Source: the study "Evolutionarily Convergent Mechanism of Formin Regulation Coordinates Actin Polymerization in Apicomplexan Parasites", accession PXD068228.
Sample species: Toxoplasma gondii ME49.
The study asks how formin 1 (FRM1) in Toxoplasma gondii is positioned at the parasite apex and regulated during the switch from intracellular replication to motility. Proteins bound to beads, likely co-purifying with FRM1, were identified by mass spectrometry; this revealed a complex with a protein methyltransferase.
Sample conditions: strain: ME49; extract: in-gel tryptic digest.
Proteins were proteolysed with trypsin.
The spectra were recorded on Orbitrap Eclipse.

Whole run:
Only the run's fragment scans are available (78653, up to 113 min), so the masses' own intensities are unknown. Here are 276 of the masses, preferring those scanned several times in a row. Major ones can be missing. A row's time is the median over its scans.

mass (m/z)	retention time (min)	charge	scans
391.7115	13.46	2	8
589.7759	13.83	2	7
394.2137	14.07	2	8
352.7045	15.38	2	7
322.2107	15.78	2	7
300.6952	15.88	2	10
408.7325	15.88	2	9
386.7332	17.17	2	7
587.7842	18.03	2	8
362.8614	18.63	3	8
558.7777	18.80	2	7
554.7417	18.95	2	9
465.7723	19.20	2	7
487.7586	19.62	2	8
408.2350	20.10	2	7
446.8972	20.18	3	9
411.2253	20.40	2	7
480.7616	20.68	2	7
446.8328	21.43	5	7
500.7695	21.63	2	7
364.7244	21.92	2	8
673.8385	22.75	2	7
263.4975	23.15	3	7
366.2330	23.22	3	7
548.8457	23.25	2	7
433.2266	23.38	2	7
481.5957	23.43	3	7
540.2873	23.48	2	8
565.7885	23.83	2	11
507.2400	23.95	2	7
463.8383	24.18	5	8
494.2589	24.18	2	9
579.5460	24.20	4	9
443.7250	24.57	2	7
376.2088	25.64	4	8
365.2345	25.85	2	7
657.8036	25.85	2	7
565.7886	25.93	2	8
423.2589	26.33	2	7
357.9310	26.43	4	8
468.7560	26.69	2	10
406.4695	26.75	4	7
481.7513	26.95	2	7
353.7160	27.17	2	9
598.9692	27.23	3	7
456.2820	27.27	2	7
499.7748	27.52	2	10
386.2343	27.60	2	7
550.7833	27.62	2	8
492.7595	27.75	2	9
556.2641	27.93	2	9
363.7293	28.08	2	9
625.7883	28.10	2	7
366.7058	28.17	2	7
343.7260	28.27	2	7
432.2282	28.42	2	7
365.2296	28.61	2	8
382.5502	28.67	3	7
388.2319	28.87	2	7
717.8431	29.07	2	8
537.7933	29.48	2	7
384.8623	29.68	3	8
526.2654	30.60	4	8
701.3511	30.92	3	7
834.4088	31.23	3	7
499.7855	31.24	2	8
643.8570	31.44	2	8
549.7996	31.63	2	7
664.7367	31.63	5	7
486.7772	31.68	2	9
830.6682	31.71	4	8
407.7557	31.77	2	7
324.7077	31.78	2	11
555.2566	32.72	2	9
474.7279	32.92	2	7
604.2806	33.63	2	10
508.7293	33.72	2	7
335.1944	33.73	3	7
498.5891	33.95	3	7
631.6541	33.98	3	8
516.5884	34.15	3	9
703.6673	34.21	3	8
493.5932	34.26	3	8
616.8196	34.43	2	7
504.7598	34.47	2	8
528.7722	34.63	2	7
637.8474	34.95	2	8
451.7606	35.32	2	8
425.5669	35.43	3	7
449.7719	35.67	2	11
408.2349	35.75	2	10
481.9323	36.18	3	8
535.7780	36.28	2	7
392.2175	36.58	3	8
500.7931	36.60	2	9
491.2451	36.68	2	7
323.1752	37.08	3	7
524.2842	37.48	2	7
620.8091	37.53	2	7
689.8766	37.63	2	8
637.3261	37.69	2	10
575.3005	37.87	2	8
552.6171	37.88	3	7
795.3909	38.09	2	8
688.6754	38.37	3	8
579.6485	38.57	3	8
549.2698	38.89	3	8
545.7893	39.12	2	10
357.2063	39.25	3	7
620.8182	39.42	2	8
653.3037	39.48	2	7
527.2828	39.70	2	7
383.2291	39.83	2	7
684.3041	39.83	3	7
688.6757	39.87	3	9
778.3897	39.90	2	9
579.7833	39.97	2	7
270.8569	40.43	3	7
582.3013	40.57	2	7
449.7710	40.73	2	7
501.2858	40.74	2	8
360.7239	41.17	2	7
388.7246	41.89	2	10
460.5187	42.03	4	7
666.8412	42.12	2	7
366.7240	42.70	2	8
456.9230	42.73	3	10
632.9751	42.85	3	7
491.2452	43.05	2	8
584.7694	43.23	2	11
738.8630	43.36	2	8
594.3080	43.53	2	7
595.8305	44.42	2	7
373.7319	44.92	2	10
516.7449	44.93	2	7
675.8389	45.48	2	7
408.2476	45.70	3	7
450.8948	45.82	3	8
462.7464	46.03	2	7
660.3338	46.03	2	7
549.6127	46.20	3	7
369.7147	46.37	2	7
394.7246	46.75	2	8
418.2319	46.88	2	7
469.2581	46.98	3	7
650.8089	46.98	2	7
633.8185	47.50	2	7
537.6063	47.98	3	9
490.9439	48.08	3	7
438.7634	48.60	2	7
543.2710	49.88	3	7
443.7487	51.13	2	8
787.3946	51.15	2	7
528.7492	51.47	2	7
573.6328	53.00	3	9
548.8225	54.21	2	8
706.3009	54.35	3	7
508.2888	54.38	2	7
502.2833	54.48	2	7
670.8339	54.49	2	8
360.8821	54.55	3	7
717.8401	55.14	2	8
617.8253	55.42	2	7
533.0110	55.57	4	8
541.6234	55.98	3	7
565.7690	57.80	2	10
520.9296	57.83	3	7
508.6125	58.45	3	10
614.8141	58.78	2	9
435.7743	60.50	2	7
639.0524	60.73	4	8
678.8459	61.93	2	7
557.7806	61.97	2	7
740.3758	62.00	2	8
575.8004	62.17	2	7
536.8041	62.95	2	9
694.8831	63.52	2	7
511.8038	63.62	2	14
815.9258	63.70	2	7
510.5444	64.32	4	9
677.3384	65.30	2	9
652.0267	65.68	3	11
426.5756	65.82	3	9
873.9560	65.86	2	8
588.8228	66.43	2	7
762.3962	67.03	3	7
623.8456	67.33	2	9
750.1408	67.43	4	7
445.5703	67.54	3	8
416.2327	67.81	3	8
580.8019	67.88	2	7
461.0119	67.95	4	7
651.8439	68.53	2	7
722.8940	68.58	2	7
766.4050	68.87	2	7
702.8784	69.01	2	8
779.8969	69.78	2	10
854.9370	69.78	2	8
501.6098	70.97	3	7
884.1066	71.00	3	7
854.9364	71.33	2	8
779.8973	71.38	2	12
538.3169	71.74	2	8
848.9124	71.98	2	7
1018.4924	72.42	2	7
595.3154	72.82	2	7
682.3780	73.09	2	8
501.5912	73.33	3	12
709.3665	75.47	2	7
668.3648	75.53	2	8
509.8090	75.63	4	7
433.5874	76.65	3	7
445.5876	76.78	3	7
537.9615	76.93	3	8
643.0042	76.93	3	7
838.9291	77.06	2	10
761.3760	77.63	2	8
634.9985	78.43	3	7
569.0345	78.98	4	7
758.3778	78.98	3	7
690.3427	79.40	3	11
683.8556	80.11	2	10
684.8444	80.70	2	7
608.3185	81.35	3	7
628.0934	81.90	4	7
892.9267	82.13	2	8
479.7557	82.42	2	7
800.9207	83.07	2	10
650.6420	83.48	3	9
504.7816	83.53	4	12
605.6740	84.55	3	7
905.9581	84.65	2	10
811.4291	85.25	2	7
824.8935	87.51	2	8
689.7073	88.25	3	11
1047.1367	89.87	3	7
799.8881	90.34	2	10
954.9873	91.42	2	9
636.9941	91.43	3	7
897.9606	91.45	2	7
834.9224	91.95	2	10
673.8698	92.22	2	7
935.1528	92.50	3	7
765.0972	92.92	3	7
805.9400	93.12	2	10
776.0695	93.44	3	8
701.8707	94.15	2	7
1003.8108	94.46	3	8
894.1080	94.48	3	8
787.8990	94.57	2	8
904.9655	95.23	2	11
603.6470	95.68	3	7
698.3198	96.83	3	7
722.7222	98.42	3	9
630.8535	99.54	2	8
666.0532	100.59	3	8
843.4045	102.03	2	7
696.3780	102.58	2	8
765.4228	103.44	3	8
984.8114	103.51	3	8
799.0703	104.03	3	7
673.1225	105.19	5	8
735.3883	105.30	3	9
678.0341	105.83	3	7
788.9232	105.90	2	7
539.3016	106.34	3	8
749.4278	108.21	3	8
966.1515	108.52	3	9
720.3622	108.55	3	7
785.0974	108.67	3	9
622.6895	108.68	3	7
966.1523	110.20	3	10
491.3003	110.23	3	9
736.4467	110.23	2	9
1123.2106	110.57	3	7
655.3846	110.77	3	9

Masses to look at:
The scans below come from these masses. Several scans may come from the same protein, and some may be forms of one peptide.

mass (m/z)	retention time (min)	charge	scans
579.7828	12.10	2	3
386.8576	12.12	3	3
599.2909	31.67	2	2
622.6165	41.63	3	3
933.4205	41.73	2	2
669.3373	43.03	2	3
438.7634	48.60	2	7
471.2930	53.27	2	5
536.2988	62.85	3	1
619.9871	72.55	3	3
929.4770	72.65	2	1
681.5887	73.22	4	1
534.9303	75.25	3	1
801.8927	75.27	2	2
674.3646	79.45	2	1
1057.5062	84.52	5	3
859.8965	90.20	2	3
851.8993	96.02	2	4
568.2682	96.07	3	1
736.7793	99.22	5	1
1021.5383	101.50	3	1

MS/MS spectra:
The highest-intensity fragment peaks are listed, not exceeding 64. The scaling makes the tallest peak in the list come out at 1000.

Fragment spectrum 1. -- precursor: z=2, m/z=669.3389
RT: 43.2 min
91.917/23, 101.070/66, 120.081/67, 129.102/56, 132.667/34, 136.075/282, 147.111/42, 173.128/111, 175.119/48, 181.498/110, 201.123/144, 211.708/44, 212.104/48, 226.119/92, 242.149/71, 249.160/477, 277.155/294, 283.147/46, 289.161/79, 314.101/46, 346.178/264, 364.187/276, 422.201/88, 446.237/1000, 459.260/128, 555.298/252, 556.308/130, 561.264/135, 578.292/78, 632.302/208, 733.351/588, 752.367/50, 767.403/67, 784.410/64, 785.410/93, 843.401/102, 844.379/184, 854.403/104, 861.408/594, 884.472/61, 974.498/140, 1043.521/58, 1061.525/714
Assignment: LYSLQTADPSSR
Probability: 99%
Peak annotations:
imm. Q	101.070
imm. Y	136.075
SL-28 internal	173.128
y1	175.119
SL internal	201.123
LQ internal	242.149
a2	249.160
b2	277.155
b3-18	346.178
b3	364.187
y8-18^2+	422.201
y4	446.237
b4-18	459.260
y5	561.264
y6	632.302
y7	733.351
y8-18	843.401
y8-17	844.379
y8	861.408
y9	974.498
y10-18	1043.521
y10	1061.525

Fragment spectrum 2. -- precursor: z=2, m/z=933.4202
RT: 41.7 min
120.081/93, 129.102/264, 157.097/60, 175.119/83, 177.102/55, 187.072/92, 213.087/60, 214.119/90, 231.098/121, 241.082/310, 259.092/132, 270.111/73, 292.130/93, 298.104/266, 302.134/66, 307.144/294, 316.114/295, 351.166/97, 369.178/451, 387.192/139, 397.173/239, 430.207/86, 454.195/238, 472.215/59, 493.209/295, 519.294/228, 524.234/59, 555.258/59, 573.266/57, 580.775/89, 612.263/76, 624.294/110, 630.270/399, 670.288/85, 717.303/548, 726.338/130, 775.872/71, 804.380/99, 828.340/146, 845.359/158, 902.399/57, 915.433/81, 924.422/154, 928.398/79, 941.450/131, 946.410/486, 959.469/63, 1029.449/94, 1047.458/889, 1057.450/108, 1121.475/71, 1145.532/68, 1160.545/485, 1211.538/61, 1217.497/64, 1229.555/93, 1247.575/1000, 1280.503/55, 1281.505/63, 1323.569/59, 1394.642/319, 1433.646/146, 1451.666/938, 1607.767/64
Assignment: EEGVGFSLTTQSHGEC[Carbamidomethyl]K
Probability: 99%
Peak annotations:
imm. F	120.081
y1-18	129.102
GV internal	157.097
EG internal	187.072
GVG internal	214.119
a2	231.098
b2-18	241.082
b2	259.092
GFS internal	292.130
b3-18	298.104
y2	307.144
b3	316.114
b4-18	397.173
b5-18	454.195
y4	493.209
y9^2+	524.234
y10^2+	580.775
y5-18	612.263
y11^2+	624.294
y5	630.270
y6	717.303
y13^2+	726.338
y14^2+	775.872
y15^2+	804.380
y7-17	828.340
y7	845.359
precursor-18^2+	924.422
y8-18	928.398
y8	946.410
y9-18	1029.449
y9	1047.458
y10	1160.545
y11-18	1229.555
y11	1247.575
y12	1394.642
y13-18	1433.646
y13	1451.666
y15	1607.767

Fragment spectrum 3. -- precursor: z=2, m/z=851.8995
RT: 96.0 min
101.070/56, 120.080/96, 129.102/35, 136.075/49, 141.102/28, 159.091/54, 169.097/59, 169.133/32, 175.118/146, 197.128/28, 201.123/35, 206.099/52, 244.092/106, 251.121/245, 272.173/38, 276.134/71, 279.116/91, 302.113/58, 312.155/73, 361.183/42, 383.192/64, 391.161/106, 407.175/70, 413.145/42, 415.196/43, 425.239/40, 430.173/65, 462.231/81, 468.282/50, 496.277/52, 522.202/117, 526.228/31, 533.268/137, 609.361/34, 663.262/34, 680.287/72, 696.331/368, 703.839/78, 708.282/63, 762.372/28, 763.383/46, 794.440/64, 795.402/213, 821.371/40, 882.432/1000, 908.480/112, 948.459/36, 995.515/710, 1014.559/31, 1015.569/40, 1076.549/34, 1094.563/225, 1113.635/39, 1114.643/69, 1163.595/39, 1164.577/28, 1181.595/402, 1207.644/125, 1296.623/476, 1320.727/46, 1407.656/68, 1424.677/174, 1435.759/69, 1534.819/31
Assignment: MFQDWLSVYATADR
Probability: 99%
Peak annotations:
imm. Q	101.070
imm. F	120.080
imm. Y	136.075
imm. W	159.091
y1	175.118
LS internal	201.123
QD internal	244.092
a2	251.121
FQ internal	276.134
b2	279.116
DW internal	302.113
y3	361.183
FQD internal	391.161
b3	407.175
DWL internal	415.196
QDW internal	430.173
y4	462.231
b4	522.202
y5	533.268
a5	680.287
y6	696.331
y12-18^2+	703.839
b5	708.282
y7	795.402
b6	821.371
y8	882.432
y9	995.515
y10-18	1163.595
y10-17	1164.577
y10	1181.595
y11	1296.623
y12-17	1407.656
y12	1424.677

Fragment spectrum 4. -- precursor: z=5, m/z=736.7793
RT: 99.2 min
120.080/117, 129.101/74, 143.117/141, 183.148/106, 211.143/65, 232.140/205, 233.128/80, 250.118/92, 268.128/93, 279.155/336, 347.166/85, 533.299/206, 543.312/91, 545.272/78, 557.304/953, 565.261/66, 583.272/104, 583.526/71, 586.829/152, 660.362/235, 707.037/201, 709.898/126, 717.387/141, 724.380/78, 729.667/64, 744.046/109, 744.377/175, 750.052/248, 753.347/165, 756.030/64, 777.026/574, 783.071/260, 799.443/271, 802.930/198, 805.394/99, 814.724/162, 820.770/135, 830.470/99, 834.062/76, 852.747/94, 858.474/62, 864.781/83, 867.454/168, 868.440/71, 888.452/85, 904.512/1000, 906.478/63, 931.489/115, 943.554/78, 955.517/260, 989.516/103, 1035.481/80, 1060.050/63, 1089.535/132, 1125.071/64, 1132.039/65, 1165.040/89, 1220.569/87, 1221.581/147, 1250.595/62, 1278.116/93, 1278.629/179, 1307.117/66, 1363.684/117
Assignment: SSGEEKLTSVAMLVEAADKEGEVFSGPVYLRPQR
Probability: 90%
Peak annotations:
imm. F	120.080
y9^2+	543.312
b11^2+	545.272
y10^2+	586.829
y11^2+	660.362
y19^3+	707.037
y12^2+	709.898
y20^3+	750.052
y21^3+	783.071
y14^2+	802.930
y22^3+	820.770
y15^2+	867.454
y16^2+	931.489
y19^2+	1060.050
b11	1089.535
b12	1220.569

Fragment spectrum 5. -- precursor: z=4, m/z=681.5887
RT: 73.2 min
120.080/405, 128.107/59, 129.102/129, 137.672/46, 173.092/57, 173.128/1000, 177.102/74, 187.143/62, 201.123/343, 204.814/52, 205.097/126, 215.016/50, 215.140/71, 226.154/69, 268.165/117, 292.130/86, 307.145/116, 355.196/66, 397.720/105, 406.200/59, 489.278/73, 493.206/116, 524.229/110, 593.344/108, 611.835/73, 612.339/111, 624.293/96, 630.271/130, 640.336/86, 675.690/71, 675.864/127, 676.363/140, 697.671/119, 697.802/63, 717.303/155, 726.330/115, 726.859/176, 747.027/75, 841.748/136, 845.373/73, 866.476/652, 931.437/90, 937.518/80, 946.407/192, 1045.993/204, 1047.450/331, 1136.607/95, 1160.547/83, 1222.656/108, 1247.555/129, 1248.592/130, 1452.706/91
Compared with scan 2, the neutral mass is about 857.50 Da heavier. Recurring here: that scan's y7, y8, y9, y9^2+, y10, y11, y11^2+ and y13^2+.
Assignment: TVATLFPKEEGVGFSLTTQSHGEC[Carbamidomethyl]K
Probability: 99%
Peak annotations:
imm. F	120.080
y1-18	129.102
AT internal	173.092
a2	173.128
GF-28 internal	177.102
TL-28 internal	187.143
b2	201.123
GF internal	205.097
TL internal	215.140
PK internal	226.154
GFS internal	292.130
y2	307.145
b4-18	355.196
y4	493.206
y9^2+	524.229
y11^2+	624.293
y5	630.271
PKEEGV internal	640.336
y19^3+	697.671
y6	717.303
y13^2+	726.330
y23^3+	841.748
y7	845.373
y8	946.407
y19^2+	1045.993
y9	1047.450
y10	1160.547
y11	1247.555

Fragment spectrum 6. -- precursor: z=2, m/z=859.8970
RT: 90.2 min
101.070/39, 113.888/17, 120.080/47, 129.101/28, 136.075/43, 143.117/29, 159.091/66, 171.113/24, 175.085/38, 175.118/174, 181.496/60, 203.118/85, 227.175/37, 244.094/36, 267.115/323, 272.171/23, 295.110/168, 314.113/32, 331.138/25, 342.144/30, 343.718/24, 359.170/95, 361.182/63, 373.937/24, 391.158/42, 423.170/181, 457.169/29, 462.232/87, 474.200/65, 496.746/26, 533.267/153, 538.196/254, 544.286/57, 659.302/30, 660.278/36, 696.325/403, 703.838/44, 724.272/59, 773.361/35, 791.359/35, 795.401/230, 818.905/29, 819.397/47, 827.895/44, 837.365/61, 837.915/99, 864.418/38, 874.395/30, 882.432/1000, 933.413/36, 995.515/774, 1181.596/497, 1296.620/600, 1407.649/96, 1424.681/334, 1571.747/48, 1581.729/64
Against scan 3, the neutral mass is about 16.00 Da heavier. The peaks in common include scan 3's y5, y6, y7, y8, y9, y10, y11 and y12. Moved by the same mass: that scan's b2 to 295.110, b3 to 423.170, b4 to 538.196, b5 to 724.272, b6 to 837.365.
Assignment: M[Oxidation]FQDWLSVYATADR
Probability: 99%
Peak annotations:
imm. Q	101.070
imm. F	120.080
imm. Y	136.075
imm. W	159.091
y1	175.118
QD internal	244.094
a2	267.115
b2	295.110
b3-64	359.170
y3	361.182
FQD internal	391.158
b3	423.170
y4	462.232
b4-64	474.200
y5	533.267
b4	538.196
b5-64	660.278
y6	696.325
y12-18^2+	703.838
b5	724.272
b6-64	773.361
y7	795.401
precursor-64^2+	827.895
b6	837.365
y8-18	864.418
y8	882.432
y9	995.515
y10	1181.596
y11	1296.620
y12-17	1407.649
y12	1424.681
y13	1571.747

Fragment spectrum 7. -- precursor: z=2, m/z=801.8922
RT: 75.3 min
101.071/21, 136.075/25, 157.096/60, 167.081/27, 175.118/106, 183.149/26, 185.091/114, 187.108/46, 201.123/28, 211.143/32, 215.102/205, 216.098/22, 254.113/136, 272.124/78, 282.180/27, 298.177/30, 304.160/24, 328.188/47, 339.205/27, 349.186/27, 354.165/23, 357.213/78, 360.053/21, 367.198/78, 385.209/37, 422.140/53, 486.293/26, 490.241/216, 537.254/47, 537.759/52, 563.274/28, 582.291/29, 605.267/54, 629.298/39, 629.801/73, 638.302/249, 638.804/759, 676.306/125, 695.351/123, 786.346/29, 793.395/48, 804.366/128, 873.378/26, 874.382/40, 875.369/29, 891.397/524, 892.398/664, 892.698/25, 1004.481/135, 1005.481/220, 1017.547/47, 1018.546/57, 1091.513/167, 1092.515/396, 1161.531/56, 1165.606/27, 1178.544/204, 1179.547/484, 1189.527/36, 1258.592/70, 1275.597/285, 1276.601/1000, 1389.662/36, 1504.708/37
Assignment: VDLPSSISQADWER
Probability: 99%
Peak annotations:
imm. Q	101.071
y1	175.118
a2	187.108
b2	215.102
PSS-18 internal	254.113
PSS internal	272.124
LPS internal	298.177
y2	304.160
b3	328.188
LPSS internal	385.209
y3	490.241
y9-18^2+	537.254
y9-18^2+ M+1	537.759
y4	605.267
y11-18^2+	629.298
y11^2+	638.302
y5	676.306
y6-18	786.346
y6	804.366
y7-18	873.378
y7	891.397
y8	1004.481
y9	1091.513
y10	1178.544
y11	1275.597

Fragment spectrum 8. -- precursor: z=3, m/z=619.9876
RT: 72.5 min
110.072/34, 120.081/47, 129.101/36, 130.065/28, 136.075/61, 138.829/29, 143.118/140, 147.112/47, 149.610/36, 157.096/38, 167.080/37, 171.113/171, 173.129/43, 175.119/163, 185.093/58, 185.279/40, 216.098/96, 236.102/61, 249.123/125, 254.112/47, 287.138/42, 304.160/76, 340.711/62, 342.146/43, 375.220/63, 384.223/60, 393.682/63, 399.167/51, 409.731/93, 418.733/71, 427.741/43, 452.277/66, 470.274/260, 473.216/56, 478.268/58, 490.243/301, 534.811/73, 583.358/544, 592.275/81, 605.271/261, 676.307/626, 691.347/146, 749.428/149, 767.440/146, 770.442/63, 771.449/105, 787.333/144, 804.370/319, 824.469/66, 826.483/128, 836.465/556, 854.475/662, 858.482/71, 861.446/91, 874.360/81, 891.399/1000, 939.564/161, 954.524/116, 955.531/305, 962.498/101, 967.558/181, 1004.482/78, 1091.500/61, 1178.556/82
Relative to scan 7, this peptide measures about 255.17 Da heavier. Shared peaks include scan 7's y3, y4, y5, y6, y7, y8, y9 and y10. Moved by the same mass: scan 7's b2 to 470.274 (b4 here), b3 to 583.358 (b5 here).
Assignment: VRVDLPSSISQADWER
Probability: 99%
Peak annotations:
b2-17^2+	120.081
PS-28 internal	157.096
PS-18 internal	167.080
y1	175.119
PS internal	185.093
SQ internal	216.098
y2-17	287.138
y2	304.160
b6^2+	340.711
b7-18^2+	375.220
b7^2+	384.223
y6-18^2+	393.682
b8-18^2+	418.733
b8^2+	427.741
b4	470.274
y3-17	473.216
y3	490.243
b5	583.358
y4	605.271
y5	676.307
b7-18	749.428
b7	767.440
y6-17	787.333
y6	804.370
a8	826.483
b8-18	836.465
b8	854.475
y7-17	874.360
y7	891.399
a9	939.564
b9	967.558
y8	1004.482
y9	1091.500
y10	1178.556

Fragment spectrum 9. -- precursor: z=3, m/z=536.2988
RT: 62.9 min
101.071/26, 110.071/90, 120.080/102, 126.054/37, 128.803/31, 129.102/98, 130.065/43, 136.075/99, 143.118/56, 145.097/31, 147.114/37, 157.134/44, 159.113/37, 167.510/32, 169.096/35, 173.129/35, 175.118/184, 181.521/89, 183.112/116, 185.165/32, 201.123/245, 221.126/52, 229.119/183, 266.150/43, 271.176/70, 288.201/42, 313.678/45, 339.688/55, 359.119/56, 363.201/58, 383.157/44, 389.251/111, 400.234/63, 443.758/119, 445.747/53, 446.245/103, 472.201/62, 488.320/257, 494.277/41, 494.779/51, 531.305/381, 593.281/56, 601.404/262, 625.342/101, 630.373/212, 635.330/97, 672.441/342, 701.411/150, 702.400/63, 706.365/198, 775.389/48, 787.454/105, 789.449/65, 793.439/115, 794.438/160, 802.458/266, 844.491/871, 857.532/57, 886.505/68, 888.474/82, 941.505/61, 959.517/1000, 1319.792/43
Assignment: INAHAQAVTAVGWLR
Probability: 99%
Peak annotations:
imm. Q	101.071
imm. H	110.071
y1	175.118
a3	271.176
y2	288.201
y4	531.305
y5	630.373
b6	635.330
y6	701.411
b7	706.365
y7	802.458
b9-18	888.474
Probably mixed in: IDGDALVTLR, 2+, precursor 536.80. Ions: b2 229.119, y3 389.251, b5 472.201, y4 488.320, y5 601.404, y6 672.441, y8 844.491, y9 959.517

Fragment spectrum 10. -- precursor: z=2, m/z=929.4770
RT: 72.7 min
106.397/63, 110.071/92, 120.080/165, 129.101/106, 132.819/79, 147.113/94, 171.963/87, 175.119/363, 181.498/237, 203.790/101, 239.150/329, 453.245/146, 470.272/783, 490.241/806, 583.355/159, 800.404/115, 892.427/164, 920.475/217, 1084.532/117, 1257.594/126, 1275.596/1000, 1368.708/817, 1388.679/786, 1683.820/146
Same neutral mass as scan 8, at another charge and at about the same time. The peaks in common include that scan's b4, b5, y1 and y3.
Assignment: VRVDLPSSISQADWER
Probability: 90%
Peak annotations:
y1	175.119
b2-17	239.150
b4-17	453.245
b4	470.272
y3	490.241
b5	583.355
precursor-18^2+	920.475
y11-18	1257.594
y11	1275.596
b13	1368.708
y12	1388.679
b15	1683.820

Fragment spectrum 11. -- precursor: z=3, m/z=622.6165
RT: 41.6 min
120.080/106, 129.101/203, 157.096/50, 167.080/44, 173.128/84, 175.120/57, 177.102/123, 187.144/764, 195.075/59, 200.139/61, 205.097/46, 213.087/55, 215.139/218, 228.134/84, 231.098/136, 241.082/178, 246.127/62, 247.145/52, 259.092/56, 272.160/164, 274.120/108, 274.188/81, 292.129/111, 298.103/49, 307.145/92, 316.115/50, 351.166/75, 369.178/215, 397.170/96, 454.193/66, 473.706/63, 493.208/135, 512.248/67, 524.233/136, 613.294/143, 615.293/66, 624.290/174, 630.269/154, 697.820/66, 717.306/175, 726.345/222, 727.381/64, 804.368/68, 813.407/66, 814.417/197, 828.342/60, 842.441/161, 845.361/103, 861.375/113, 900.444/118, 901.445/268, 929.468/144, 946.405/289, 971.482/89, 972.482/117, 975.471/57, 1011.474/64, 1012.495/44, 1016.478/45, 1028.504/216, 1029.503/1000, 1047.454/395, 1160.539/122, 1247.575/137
Same neutral mass as scan 2, in a different charge state and at about the same time. Recurring here: scan 2's y8, y9, y9^2+, y10, y11, y11^2+, y13^2+ and y15^2+.
Assignment: EEGVGFSLTTQSHGEC[Carbamidomethyl]K
Probability: 99%
Peak annotations:
imm. F	120.080
y1-18	129.101
a2	231.098
b2-18	241.082
b2	259.092
GFS-18 internal	274.120
GFS internal	292.129
b3-18	298.103
y2	307.145
b3	316.115
b4-18	397.170
b5-18	454.193
y8^2+	473.706
y4	493.208
y9^2+	524.233
y11-18^2+	615.293
y11^2+	624.290
y5	630.269
y12^2+	697.820
y6	717.306
y13^2+	726.345
y15^2+	804.368
y7-17	828.342
y7	845.361
y8	946.405
y9	1047.454
y10	1160.539
y11	1247.575

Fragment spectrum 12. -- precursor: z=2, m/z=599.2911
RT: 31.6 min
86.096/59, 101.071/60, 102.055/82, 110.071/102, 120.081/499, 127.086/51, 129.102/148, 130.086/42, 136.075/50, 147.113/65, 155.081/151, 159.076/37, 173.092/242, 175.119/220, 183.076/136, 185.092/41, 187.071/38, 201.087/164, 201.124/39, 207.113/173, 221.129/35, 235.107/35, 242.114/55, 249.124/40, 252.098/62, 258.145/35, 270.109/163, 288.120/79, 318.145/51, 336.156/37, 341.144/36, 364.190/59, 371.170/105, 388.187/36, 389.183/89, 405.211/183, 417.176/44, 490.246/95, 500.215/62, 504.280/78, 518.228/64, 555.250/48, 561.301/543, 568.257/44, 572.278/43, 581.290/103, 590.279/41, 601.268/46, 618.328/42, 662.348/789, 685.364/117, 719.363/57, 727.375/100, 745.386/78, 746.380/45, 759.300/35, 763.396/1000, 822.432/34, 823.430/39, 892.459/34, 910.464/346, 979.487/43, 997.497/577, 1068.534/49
Assignment: EASFTTGVTER
Probability: 99%
Peak annotations:
a1	102.055
imm. F	120.081
AS internal	159.076
a2	173.092
y1	175.119
b2-18	183.076
b2	201.087
VT internal	201.124
SF-28 internal	207.113
FT-28 internal	221.129
SF internal	235.107
FT internal	249.124
TGV internal	258.145
b3-18	270.109
b3	288.120
SFT-18 internal	318.145
SFT internal	336.156
y3-17	388.187
y3	405.211
b4-18	417.176
y9-18^2+	490.246
y4	504.280
b5-18	518.228
y5	561.301
y6	662.348
y7-18	745.386
y7	763.396
y8-18	892.459
y8	910.464
y9-18	979.487
y9	997.497
y10	1068.534

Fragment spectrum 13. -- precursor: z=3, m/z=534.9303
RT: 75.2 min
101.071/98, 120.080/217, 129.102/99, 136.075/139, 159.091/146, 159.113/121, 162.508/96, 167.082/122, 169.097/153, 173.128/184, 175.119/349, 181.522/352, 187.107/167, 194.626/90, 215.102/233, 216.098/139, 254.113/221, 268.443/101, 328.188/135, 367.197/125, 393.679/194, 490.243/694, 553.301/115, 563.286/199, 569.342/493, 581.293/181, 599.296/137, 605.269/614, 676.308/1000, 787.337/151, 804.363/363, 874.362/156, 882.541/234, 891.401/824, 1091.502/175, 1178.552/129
The same neutral mass as scan 7, in a different charge state and at about the same time. Shared peaks include scan 7's y1, y3, y4, y5, y6, y7, y9 and y10.
Assignment: VDLPSSISQADWER
Probability: 99%
Peak annotations:
imm. Q	101.071
imm. W	159.091
y1	175.119
a2	187.107
b2	215.102
SQ internal	216.098
b3	328.188
y6-18^2+	393.679
y3	490.243
b6-18	581.293
b6	599.296
y4	605.269
y5	676.308
y6-17	787.337
y6	804.363
y7-17	874.362
y7	891.401
y9	1091.502
y10	1178.552

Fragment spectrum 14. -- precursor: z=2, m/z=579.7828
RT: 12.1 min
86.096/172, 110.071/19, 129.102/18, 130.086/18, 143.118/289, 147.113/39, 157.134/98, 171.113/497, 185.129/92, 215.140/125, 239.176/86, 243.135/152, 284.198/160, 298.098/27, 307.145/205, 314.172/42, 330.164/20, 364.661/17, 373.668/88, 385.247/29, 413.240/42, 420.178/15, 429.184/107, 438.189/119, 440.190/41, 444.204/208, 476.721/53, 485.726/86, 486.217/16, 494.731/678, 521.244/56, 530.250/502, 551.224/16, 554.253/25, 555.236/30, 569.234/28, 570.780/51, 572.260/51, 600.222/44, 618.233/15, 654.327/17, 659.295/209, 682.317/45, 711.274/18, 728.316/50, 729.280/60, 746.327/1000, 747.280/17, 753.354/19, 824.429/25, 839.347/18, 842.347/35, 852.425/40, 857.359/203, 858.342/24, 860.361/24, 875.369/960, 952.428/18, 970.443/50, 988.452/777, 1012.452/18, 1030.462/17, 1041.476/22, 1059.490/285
Assignment: VALESSQHC[Carbamidomethyl]K
Probability: 99%
Peak annotations:
imm. L/I	86.096
imm. H	110.071
y1-18	129.102
y1-17	130.086
a2	143.118
y1	147.113
AL-28 internal	157.134
b2	171.113
AL internal	185.129
LE-28 internal	215.140
LE internal	243.135
b3	284.198
HC[Carbamidomethyl] internal	298.098
y2	307.145
ALE internal	314.172
LES internal	330.164
y6-18^2+	364.661
y6^2+	373.668
a4	385.247
b4	413.240
y7-18^2+	429.184
y7^2+	438.189
SSQH internal	440.190
y3	444.204
y8-18^2+	485.726
y8-17^2+	486.217
y8^2+	494.731
y9-18^2+	521.244
y9^2+	530.250
y4-18	554.253
y4-17	555.236
precursor-18^2+	570.780
y4	572.260
y5	659.295
y6-18	728.316
y6	746.327
a8	824.429
b8	852.425
y7-18	857.359
y7-17	858.342
y7	875.369
y8-18	970.443
y8	988.452
b9	1012.452
y9-18	1041.476
y9	1059.490

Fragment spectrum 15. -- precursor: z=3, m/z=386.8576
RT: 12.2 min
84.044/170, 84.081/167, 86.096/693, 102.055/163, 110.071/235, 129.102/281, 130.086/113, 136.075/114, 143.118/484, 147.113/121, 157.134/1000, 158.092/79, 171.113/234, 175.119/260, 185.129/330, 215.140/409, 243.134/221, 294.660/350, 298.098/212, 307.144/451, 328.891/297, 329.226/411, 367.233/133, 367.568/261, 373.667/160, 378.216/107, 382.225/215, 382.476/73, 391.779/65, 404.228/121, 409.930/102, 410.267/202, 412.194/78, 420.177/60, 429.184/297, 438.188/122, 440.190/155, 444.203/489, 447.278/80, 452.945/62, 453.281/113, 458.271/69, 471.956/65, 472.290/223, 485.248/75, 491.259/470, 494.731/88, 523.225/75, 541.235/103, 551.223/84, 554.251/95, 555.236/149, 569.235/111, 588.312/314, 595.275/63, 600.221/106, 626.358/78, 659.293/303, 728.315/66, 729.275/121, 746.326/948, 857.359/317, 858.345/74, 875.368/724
The same neutral mass as scan 14, in a different charge state and at about the same time. Recurring here: that scan's y2, y3, y5, y6, y6^2+, y7, y7^2+ and y8^2+.
Assignment: VALESSQHC[Carbamidomethyl]K
Probability: 99%
Peak annotations:
imm. E-18	84.044
imm. K-17	84.081
imm. L/I	86.096
imm. E	102.055
imm. H	110.071
y1-18	129.102
y1-17	130.086
a2	143.118
y1	147.113
AL-28 internal	157.134
b2	171.113
AL internal	185.129
LE-28 internal	215.140
LE internal	243.134
HC[Carbamidomethyl] internal	298.098
y2	307.144
y6^2+	373.667
y7-18^2+	429.184
y7^2+	438.188
SSQH internal	440.190
y3	444.203
y8^2+	494.731
y4-18	554.251
y4-17	555.236
y5	659.293
y6-18	728.315
y6	746.326
y7-18	857.359
y7-17	858.345
y7	875.368

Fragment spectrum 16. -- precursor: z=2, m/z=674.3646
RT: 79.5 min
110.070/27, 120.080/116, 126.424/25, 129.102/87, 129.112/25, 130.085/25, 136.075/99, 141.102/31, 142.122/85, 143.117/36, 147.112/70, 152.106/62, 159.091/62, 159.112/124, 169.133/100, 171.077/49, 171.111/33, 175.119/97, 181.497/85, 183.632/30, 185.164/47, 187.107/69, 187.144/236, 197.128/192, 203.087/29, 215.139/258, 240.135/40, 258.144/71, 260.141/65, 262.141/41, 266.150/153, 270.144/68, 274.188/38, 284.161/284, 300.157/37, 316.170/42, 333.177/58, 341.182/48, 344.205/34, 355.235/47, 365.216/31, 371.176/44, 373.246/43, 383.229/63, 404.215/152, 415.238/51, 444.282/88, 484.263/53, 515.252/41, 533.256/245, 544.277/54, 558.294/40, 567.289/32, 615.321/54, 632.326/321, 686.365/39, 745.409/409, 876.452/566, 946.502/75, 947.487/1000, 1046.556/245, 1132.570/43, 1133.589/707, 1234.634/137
Assignment: LTSVAMLVEAADK
Probability: 99%
Peak annotations:
y1-18	129.102
y1-17	130.085
VA-28 internal	143.117
y1	147.112
SV-28 internal	159.112
VA internal	171.111
SV internal	187.107
a2	187.144
b2-18	197.128
AM internal	203.087
b2	215.139
SVA-18 internal	240.135
SVA internal	258.144
y2	262.141
b3-18	284.161
VEA internal	300.157
AML internal	316.170
y3	333.177
b4-18	383.229
y4	404.215
VAML internal	415.238
y5-18	515.252
y5	533.256
y11-18^2+	558.294
y6	632.326
y7	745.409
y8	876.452
y9	947.487
y10	1046.556
y11	1133.589
y12	1234.634

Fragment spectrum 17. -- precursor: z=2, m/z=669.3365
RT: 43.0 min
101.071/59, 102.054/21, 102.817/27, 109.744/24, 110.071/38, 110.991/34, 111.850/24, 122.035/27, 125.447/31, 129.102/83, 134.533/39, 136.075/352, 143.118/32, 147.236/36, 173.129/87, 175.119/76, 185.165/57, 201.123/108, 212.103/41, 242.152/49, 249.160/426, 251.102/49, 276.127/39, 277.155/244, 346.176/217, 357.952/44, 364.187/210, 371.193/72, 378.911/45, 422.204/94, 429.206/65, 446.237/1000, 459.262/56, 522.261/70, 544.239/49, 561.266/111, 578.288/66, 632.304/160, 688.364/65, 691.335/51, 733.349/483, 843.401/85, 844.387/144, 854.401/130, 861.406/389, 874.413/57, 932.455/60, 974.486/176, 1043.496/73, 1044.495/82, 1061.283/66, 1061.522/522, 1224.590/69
The same precursor as scan 1 and at about the same time. Recurring here: scan 1's y1, y4, y5, y6, y7, y8, y9 and y10.
Assignment: LYSLQTADPSSR
Probability: 99%
Peak annotations:
imm. Q	101.071
imm. Y	136.075
SL-28 internal	173.129
y1	175.119
SL internal	201.123
LQ internal	242.152
a2	249.160
YS internal	251.102
b2	277.155
b3-18	346.176
b3	364.187
y8-18^2+	422.204
y4-17	429.206
y4	446.237
b4-18	459.262
y10-18^2+	522.261
y5-17	544.239
y5	561.266
y6	632.304
b6-18	688.364
y7	733.349
y8-18	843.401
y8-17	844.387
y8	861.406
y9	974.486
y10-17	1044.495
y10	1061.522
y11	1224.590

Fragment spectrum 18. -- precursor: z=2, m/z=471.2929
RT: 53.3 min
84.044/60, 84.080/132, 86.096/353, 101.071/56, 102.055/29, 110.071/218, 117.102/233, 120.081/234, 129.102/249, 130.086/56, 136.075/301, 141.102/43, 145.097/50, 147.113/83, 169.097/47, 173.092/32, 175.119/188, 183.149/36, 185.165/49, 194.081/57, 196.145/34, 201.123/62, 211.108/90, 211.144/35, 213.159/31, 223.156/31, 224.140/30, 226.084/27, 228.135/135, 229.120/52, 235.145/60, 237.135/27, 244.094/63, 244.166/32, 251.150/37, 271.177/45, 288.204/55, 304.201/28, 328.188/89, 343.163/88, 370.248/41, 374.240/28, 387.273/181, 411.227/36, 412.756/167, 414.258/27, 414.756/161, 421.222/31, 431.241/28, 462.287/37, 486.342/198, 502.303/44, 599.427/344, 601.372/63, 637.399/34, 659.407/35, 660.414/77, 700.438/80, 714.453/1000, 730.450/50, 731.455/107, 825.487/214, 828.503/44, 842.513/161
Assignment: VQDLVVLR
Probability: 99%
Peak annotations:
imm. Q-17	84.044
imm. L/I	86.096
imm. Q	101.071
y1	175.119
LV-28 internal	185.165
DL-28 internal	201.123
b2-17	211.108
LV internal	213.159
b2	228.135
DL internal	229.120
QD internal	244.094
y2-17	271.177
y2	288.204
DLV internal	328.188
b3	343.163
y3-17	370.248
y3	387.273
y7-18^2+	412.756
precursor-18^2+	462.287
y4	486.342
y5	599.427
y6	714.453
y7-17	825.487
y7	842.513

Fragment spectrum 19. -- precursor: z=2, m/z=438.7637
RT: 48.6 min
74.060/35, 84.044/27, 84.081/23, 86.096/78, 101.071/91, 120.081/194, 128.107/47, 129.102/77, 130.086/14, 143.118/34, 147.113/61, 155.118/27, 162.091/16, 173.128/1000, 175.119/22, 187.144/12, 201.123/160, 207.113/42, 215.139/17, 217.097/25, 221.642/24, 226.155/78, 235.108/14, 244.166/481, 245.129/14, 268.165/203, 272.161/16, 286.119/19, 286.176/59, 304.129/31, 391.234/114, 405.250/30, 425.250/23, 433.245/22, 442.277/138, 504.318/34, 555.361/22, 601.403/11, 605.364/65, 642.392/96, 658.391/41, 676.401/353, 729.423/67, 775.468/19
Assignment: TVATLFPK
Probability: 99%
Peak annotations:
a1	74.060
imm. K-17	84.081
imm. L/I	86.096
imm. F	120.081
y1-18	129.102
y1-17	130.086
y1	147.113
a2	173.128
TL-28 internal	187.144
b2	201.123
TL internal	215.139
y2-18	226.155
y2	244.166
FP internal	245.129
ATL-18 internal	268.165
b3	272.161
ATL internal	286.176
y3	391.234
ATLF internal	433.245
y4	504.318
y5	605.364
y6-18	658.391
y6	676.401
y7	775.468

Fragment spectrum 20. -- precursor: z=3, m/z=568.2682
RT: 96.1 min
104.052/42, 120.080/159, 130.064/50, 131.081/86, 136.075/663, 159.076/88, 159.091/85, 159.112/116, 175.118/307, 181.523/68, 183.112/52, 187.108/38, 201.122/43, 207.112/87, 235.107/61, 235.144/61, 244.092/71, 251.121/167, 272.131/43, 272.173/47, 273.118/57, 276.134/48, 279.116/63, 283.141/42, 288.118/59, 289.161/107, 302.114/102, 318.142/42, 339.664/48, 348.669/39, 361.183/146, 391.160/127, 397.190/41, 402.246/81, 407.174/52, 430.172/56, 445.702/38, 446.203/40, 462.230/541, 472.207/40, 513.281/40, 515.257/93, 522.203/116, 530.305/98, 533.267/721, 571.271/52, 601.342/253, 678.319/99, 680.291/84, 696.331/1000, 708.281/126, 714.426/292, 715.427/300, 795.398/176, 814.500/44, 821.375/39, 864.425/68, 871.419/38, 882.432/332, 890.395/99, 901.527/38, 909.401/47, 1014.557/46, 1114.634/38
The same neutral mass as scan 3, at another charge and at about the same time. The peaks in common include that scan's b5, y1, y3, y4, y5, y6, y7 and y8.
Assignment: MFQDWLSVYATADR
Probability: 99%
Peak annotations:
imm. M	104.052
imm. F	120.080
imm. Y	136.075
imm. W	159.091
SV-28 internal	159.112
y1	175.118
LS-18 internal	183.112
SV internal	187.108
LS internal	201.122
YA-28 internal	207.112
YA internal	235.107
QD internal	244.092
a2	251.121
y2-17	273.118
FQ internal	276.134
b2	279.116
DW internal	302.114
y6-18^2+	339.664
y6^2+	348.669
y3	361.183
FQD internal	391.160
b3	407.174
QDW internal	430.172
y4	462.230
y5-18	515.257
b4	522.203
y5	533.267
y6-18	678.319
y6	696.331
b5	708.281
y7	795.398
y8-18	864.425
y8	882.432
Probably mixed in: SAETTVVNSVLAQLGGR, 3+, precursor 567.98. Ions: b2 159.076, b3 288.118, y3 289.161, y4 402.246, y5 530.305, y6 601.342, y7 714.426

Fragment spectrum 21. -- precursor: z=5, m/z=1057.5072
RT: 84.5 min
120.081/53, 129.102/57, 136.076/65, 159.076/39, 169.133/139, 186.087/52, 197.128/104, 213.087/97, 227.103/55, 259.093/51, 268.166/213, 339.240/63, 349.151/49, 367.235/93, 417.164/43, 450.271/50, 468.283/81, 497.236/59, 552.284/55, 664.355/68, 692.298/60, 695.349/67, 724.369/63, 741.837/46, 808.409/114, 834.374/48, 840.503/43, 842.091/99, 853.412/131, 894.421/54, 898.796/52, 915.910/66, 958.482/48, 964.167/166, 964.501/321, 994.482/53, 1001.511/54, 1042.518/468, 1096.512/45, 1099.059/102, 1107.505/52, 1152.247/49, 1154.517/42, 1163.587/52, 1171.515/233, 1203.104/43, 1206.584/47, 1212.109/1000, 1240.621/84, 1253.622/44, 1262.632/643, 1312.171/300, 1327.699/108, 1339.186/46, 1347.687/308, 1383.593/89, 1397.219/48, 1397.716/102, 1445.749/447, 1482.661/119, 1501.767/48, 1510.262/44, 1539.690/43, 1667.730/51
Assignment: no reliable match

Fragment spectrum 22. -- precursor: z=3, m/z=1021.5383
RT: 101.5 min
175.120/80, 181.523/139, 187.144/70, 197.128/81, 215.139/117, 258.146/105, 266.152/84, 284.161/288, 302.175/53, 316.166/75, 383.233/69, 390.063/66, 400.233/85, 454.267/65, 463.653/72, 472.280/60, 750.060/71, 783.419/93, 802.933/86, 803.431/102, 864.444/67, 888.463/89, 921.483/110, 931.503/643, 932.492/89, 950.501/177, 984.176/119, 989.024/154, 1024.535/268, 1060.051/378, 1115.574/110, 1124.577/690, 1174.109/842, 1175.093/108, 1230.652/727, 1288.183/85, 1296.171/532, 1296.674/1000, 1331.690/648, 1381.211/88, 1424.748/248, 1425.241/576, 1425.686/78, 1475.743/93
Relative to scan 4, this peptide measures about 617.27 Da lighter. Shared peaks include scan 4's y14^2+, y16^2+ and y19^2+. Moved by the same mass: scan 4's b11 to 472.280 (b5 here).
Assignment: LTSVAMLVEAADKEGEVFSGPVYLRPQR
Probability: 99%
Peak annotations:
y1	175.120
a2	187.144
b2-18	197.128
b2	215.139
KE internal	258.146
b3-18	284.161
b3	302.175
b4-18	383.233
y3	400.233
b5-18	454.267
b5	472.280
y14^2+	802.933
y14^2+ M+1	803.431
y16^2+	931.503
y17^2+	989.024
y18^2+	1024.535
y19^2+	1060.051
y20-18^2+	1115.574
y20^2+	1124.577
y21^2+	1174.109
y22^2+	1230.652
y23^2+	1296.171
y23^2+ M+1	1296.674
y24^2+	1331.690
y25^2+	1381.211
y26^2+	1424.748
y26^2+ M+1	1425.241

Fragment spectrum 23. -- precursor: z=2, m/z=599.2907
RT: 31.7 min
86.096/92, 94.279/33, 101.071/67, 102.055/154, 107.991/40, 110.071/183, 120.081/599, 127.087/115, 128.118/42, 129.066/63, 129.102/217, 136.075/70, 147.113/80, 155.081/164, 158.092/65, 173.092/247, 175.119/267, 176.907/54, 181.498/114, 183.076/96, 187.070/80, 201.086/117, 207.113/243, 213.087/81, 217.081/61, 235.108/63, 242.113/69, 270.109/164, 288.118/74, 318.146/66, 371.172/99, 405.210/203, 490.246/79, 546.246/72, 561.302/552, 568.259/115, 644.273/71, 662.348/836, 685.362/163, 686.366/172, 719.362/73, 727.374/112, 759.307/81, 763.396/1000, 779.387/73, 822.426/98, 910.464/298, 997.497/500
Same precursor as scan 12 and at about the same time. Recurring here: that scan's b3, y1, y3, y5, y6, y7, y8 and y9.
Assignment: EASFTTGVTER
Probability: 99%
Peak annotations:
a1	102.055
imm. F	120.081
y1-17	158.092
a2	173.092
y1	175.119
b2-18	183.076
b2	201.086
SF-28 internal	207.113
SF internal	235.108
b3-18	270.109
b3	288.118
y3	405.210
y9-18^2+	490.246
y5	561.302
y6	662.348
y7	763.396
y8	910.464
y9	997.497

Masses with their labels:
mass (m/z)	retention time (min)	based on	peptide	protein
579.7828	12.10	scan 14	VALESSQHC[Carbamidomethyl]K	Nuclear factor NF7 (S8ES02)
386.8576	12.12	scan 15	VALESSQHC[Carbamidomethyl]K	Nuclear factor NF7 (S8ES02)
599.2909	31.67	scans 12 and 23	EASFTTGVTER	WD domain, G-beta repeat-containing protein (S8EY86)
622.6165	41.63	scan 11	EEGVGFSLTTQSHGEC[Carbamidomethyl]K	Nuclear factor NF7 (S8ES02)
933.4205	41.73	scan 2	EEGVGFSLTTQSHGEC[Carbamidomethyl]K	Nuclear factor NF7 (S8ES02)
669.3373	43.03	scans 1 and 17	LYSLQTADPSSR	WD domain, G-beta repeat-containing protein (S8EY86)
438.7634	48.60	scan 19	TVATLFPK	Nuclear factor NF7 (S8ES02)
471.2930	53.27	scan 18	VQDLVVLR	WD domain, G-beta repeat-containing protein (S8EY86)
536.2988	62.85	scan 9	INAHAQAVTAVGWLR	WD domain, G-beta repeat-containing protein (S8EY86)
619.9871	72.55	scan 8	VRVDLPSSISQADWER	Nuclear factor NF7 (S8ES02)
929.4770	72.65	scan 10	VRVDLPSSISQADWER	Nuclear factor NF7 (S8ES02)
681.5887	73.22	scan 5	TVATLFPKEEGVGFSLTTQSHGEC[Carbamidomethyl]K	Nuclear factor NF7 (S8ES02)
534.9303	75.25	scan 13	VDLPSSISQADWER	Nuclear factor NF7 (S8ES02)
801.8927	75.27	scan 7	VDLPSSISQADWER	Nuclear factor NF7 (S8ES02)
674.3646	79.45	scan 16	LTSVAMLVEAADK	Nuclear factor NF7 (S8ES02)
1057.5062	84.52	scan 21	unknown	-
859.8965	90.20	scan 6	M[Oxidation]FQDWLSVYATADR	Nuclear factor NF7 (S8ES02)
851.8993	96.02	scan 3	MFQDWLSVYATADR	Nuclear factor NF7 (S8ES02)
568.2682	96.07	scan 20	MFQDWLSVYATADR	Nuclear factor NF7 (S8ES02)
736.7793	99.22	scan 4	SSGEEKLTSVAMLVEAADKEGEVFSGPVYLRPQR	Nuclear factor NF7 (S8ES02)
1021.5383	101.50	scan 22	LTSVAMLVEAADKEGEVFSGPVYLRPQR	Nuclear factor NF7 (S8ES02)

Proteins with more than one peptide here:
- Scans 1, 9, 12, 17, 18 and 23: 4 peptides of WD domain, G-beta repeat-containing protein (TGME49_269900, S8EY86). These scans cover residues 597-608, 687-701, 746-753 and 957-967 of its 979 residues.
- Scans 2, 3, 4, 5, 6, 7, 8, 10, 11, 13, 14, 15, 16, 19, 20 and 22: 10 peptides of Nuclear factor NF7 (TGME49_248810, S8ES02). These scans cover residues 2-42, 48-61 and 67-110 of its 497 residues.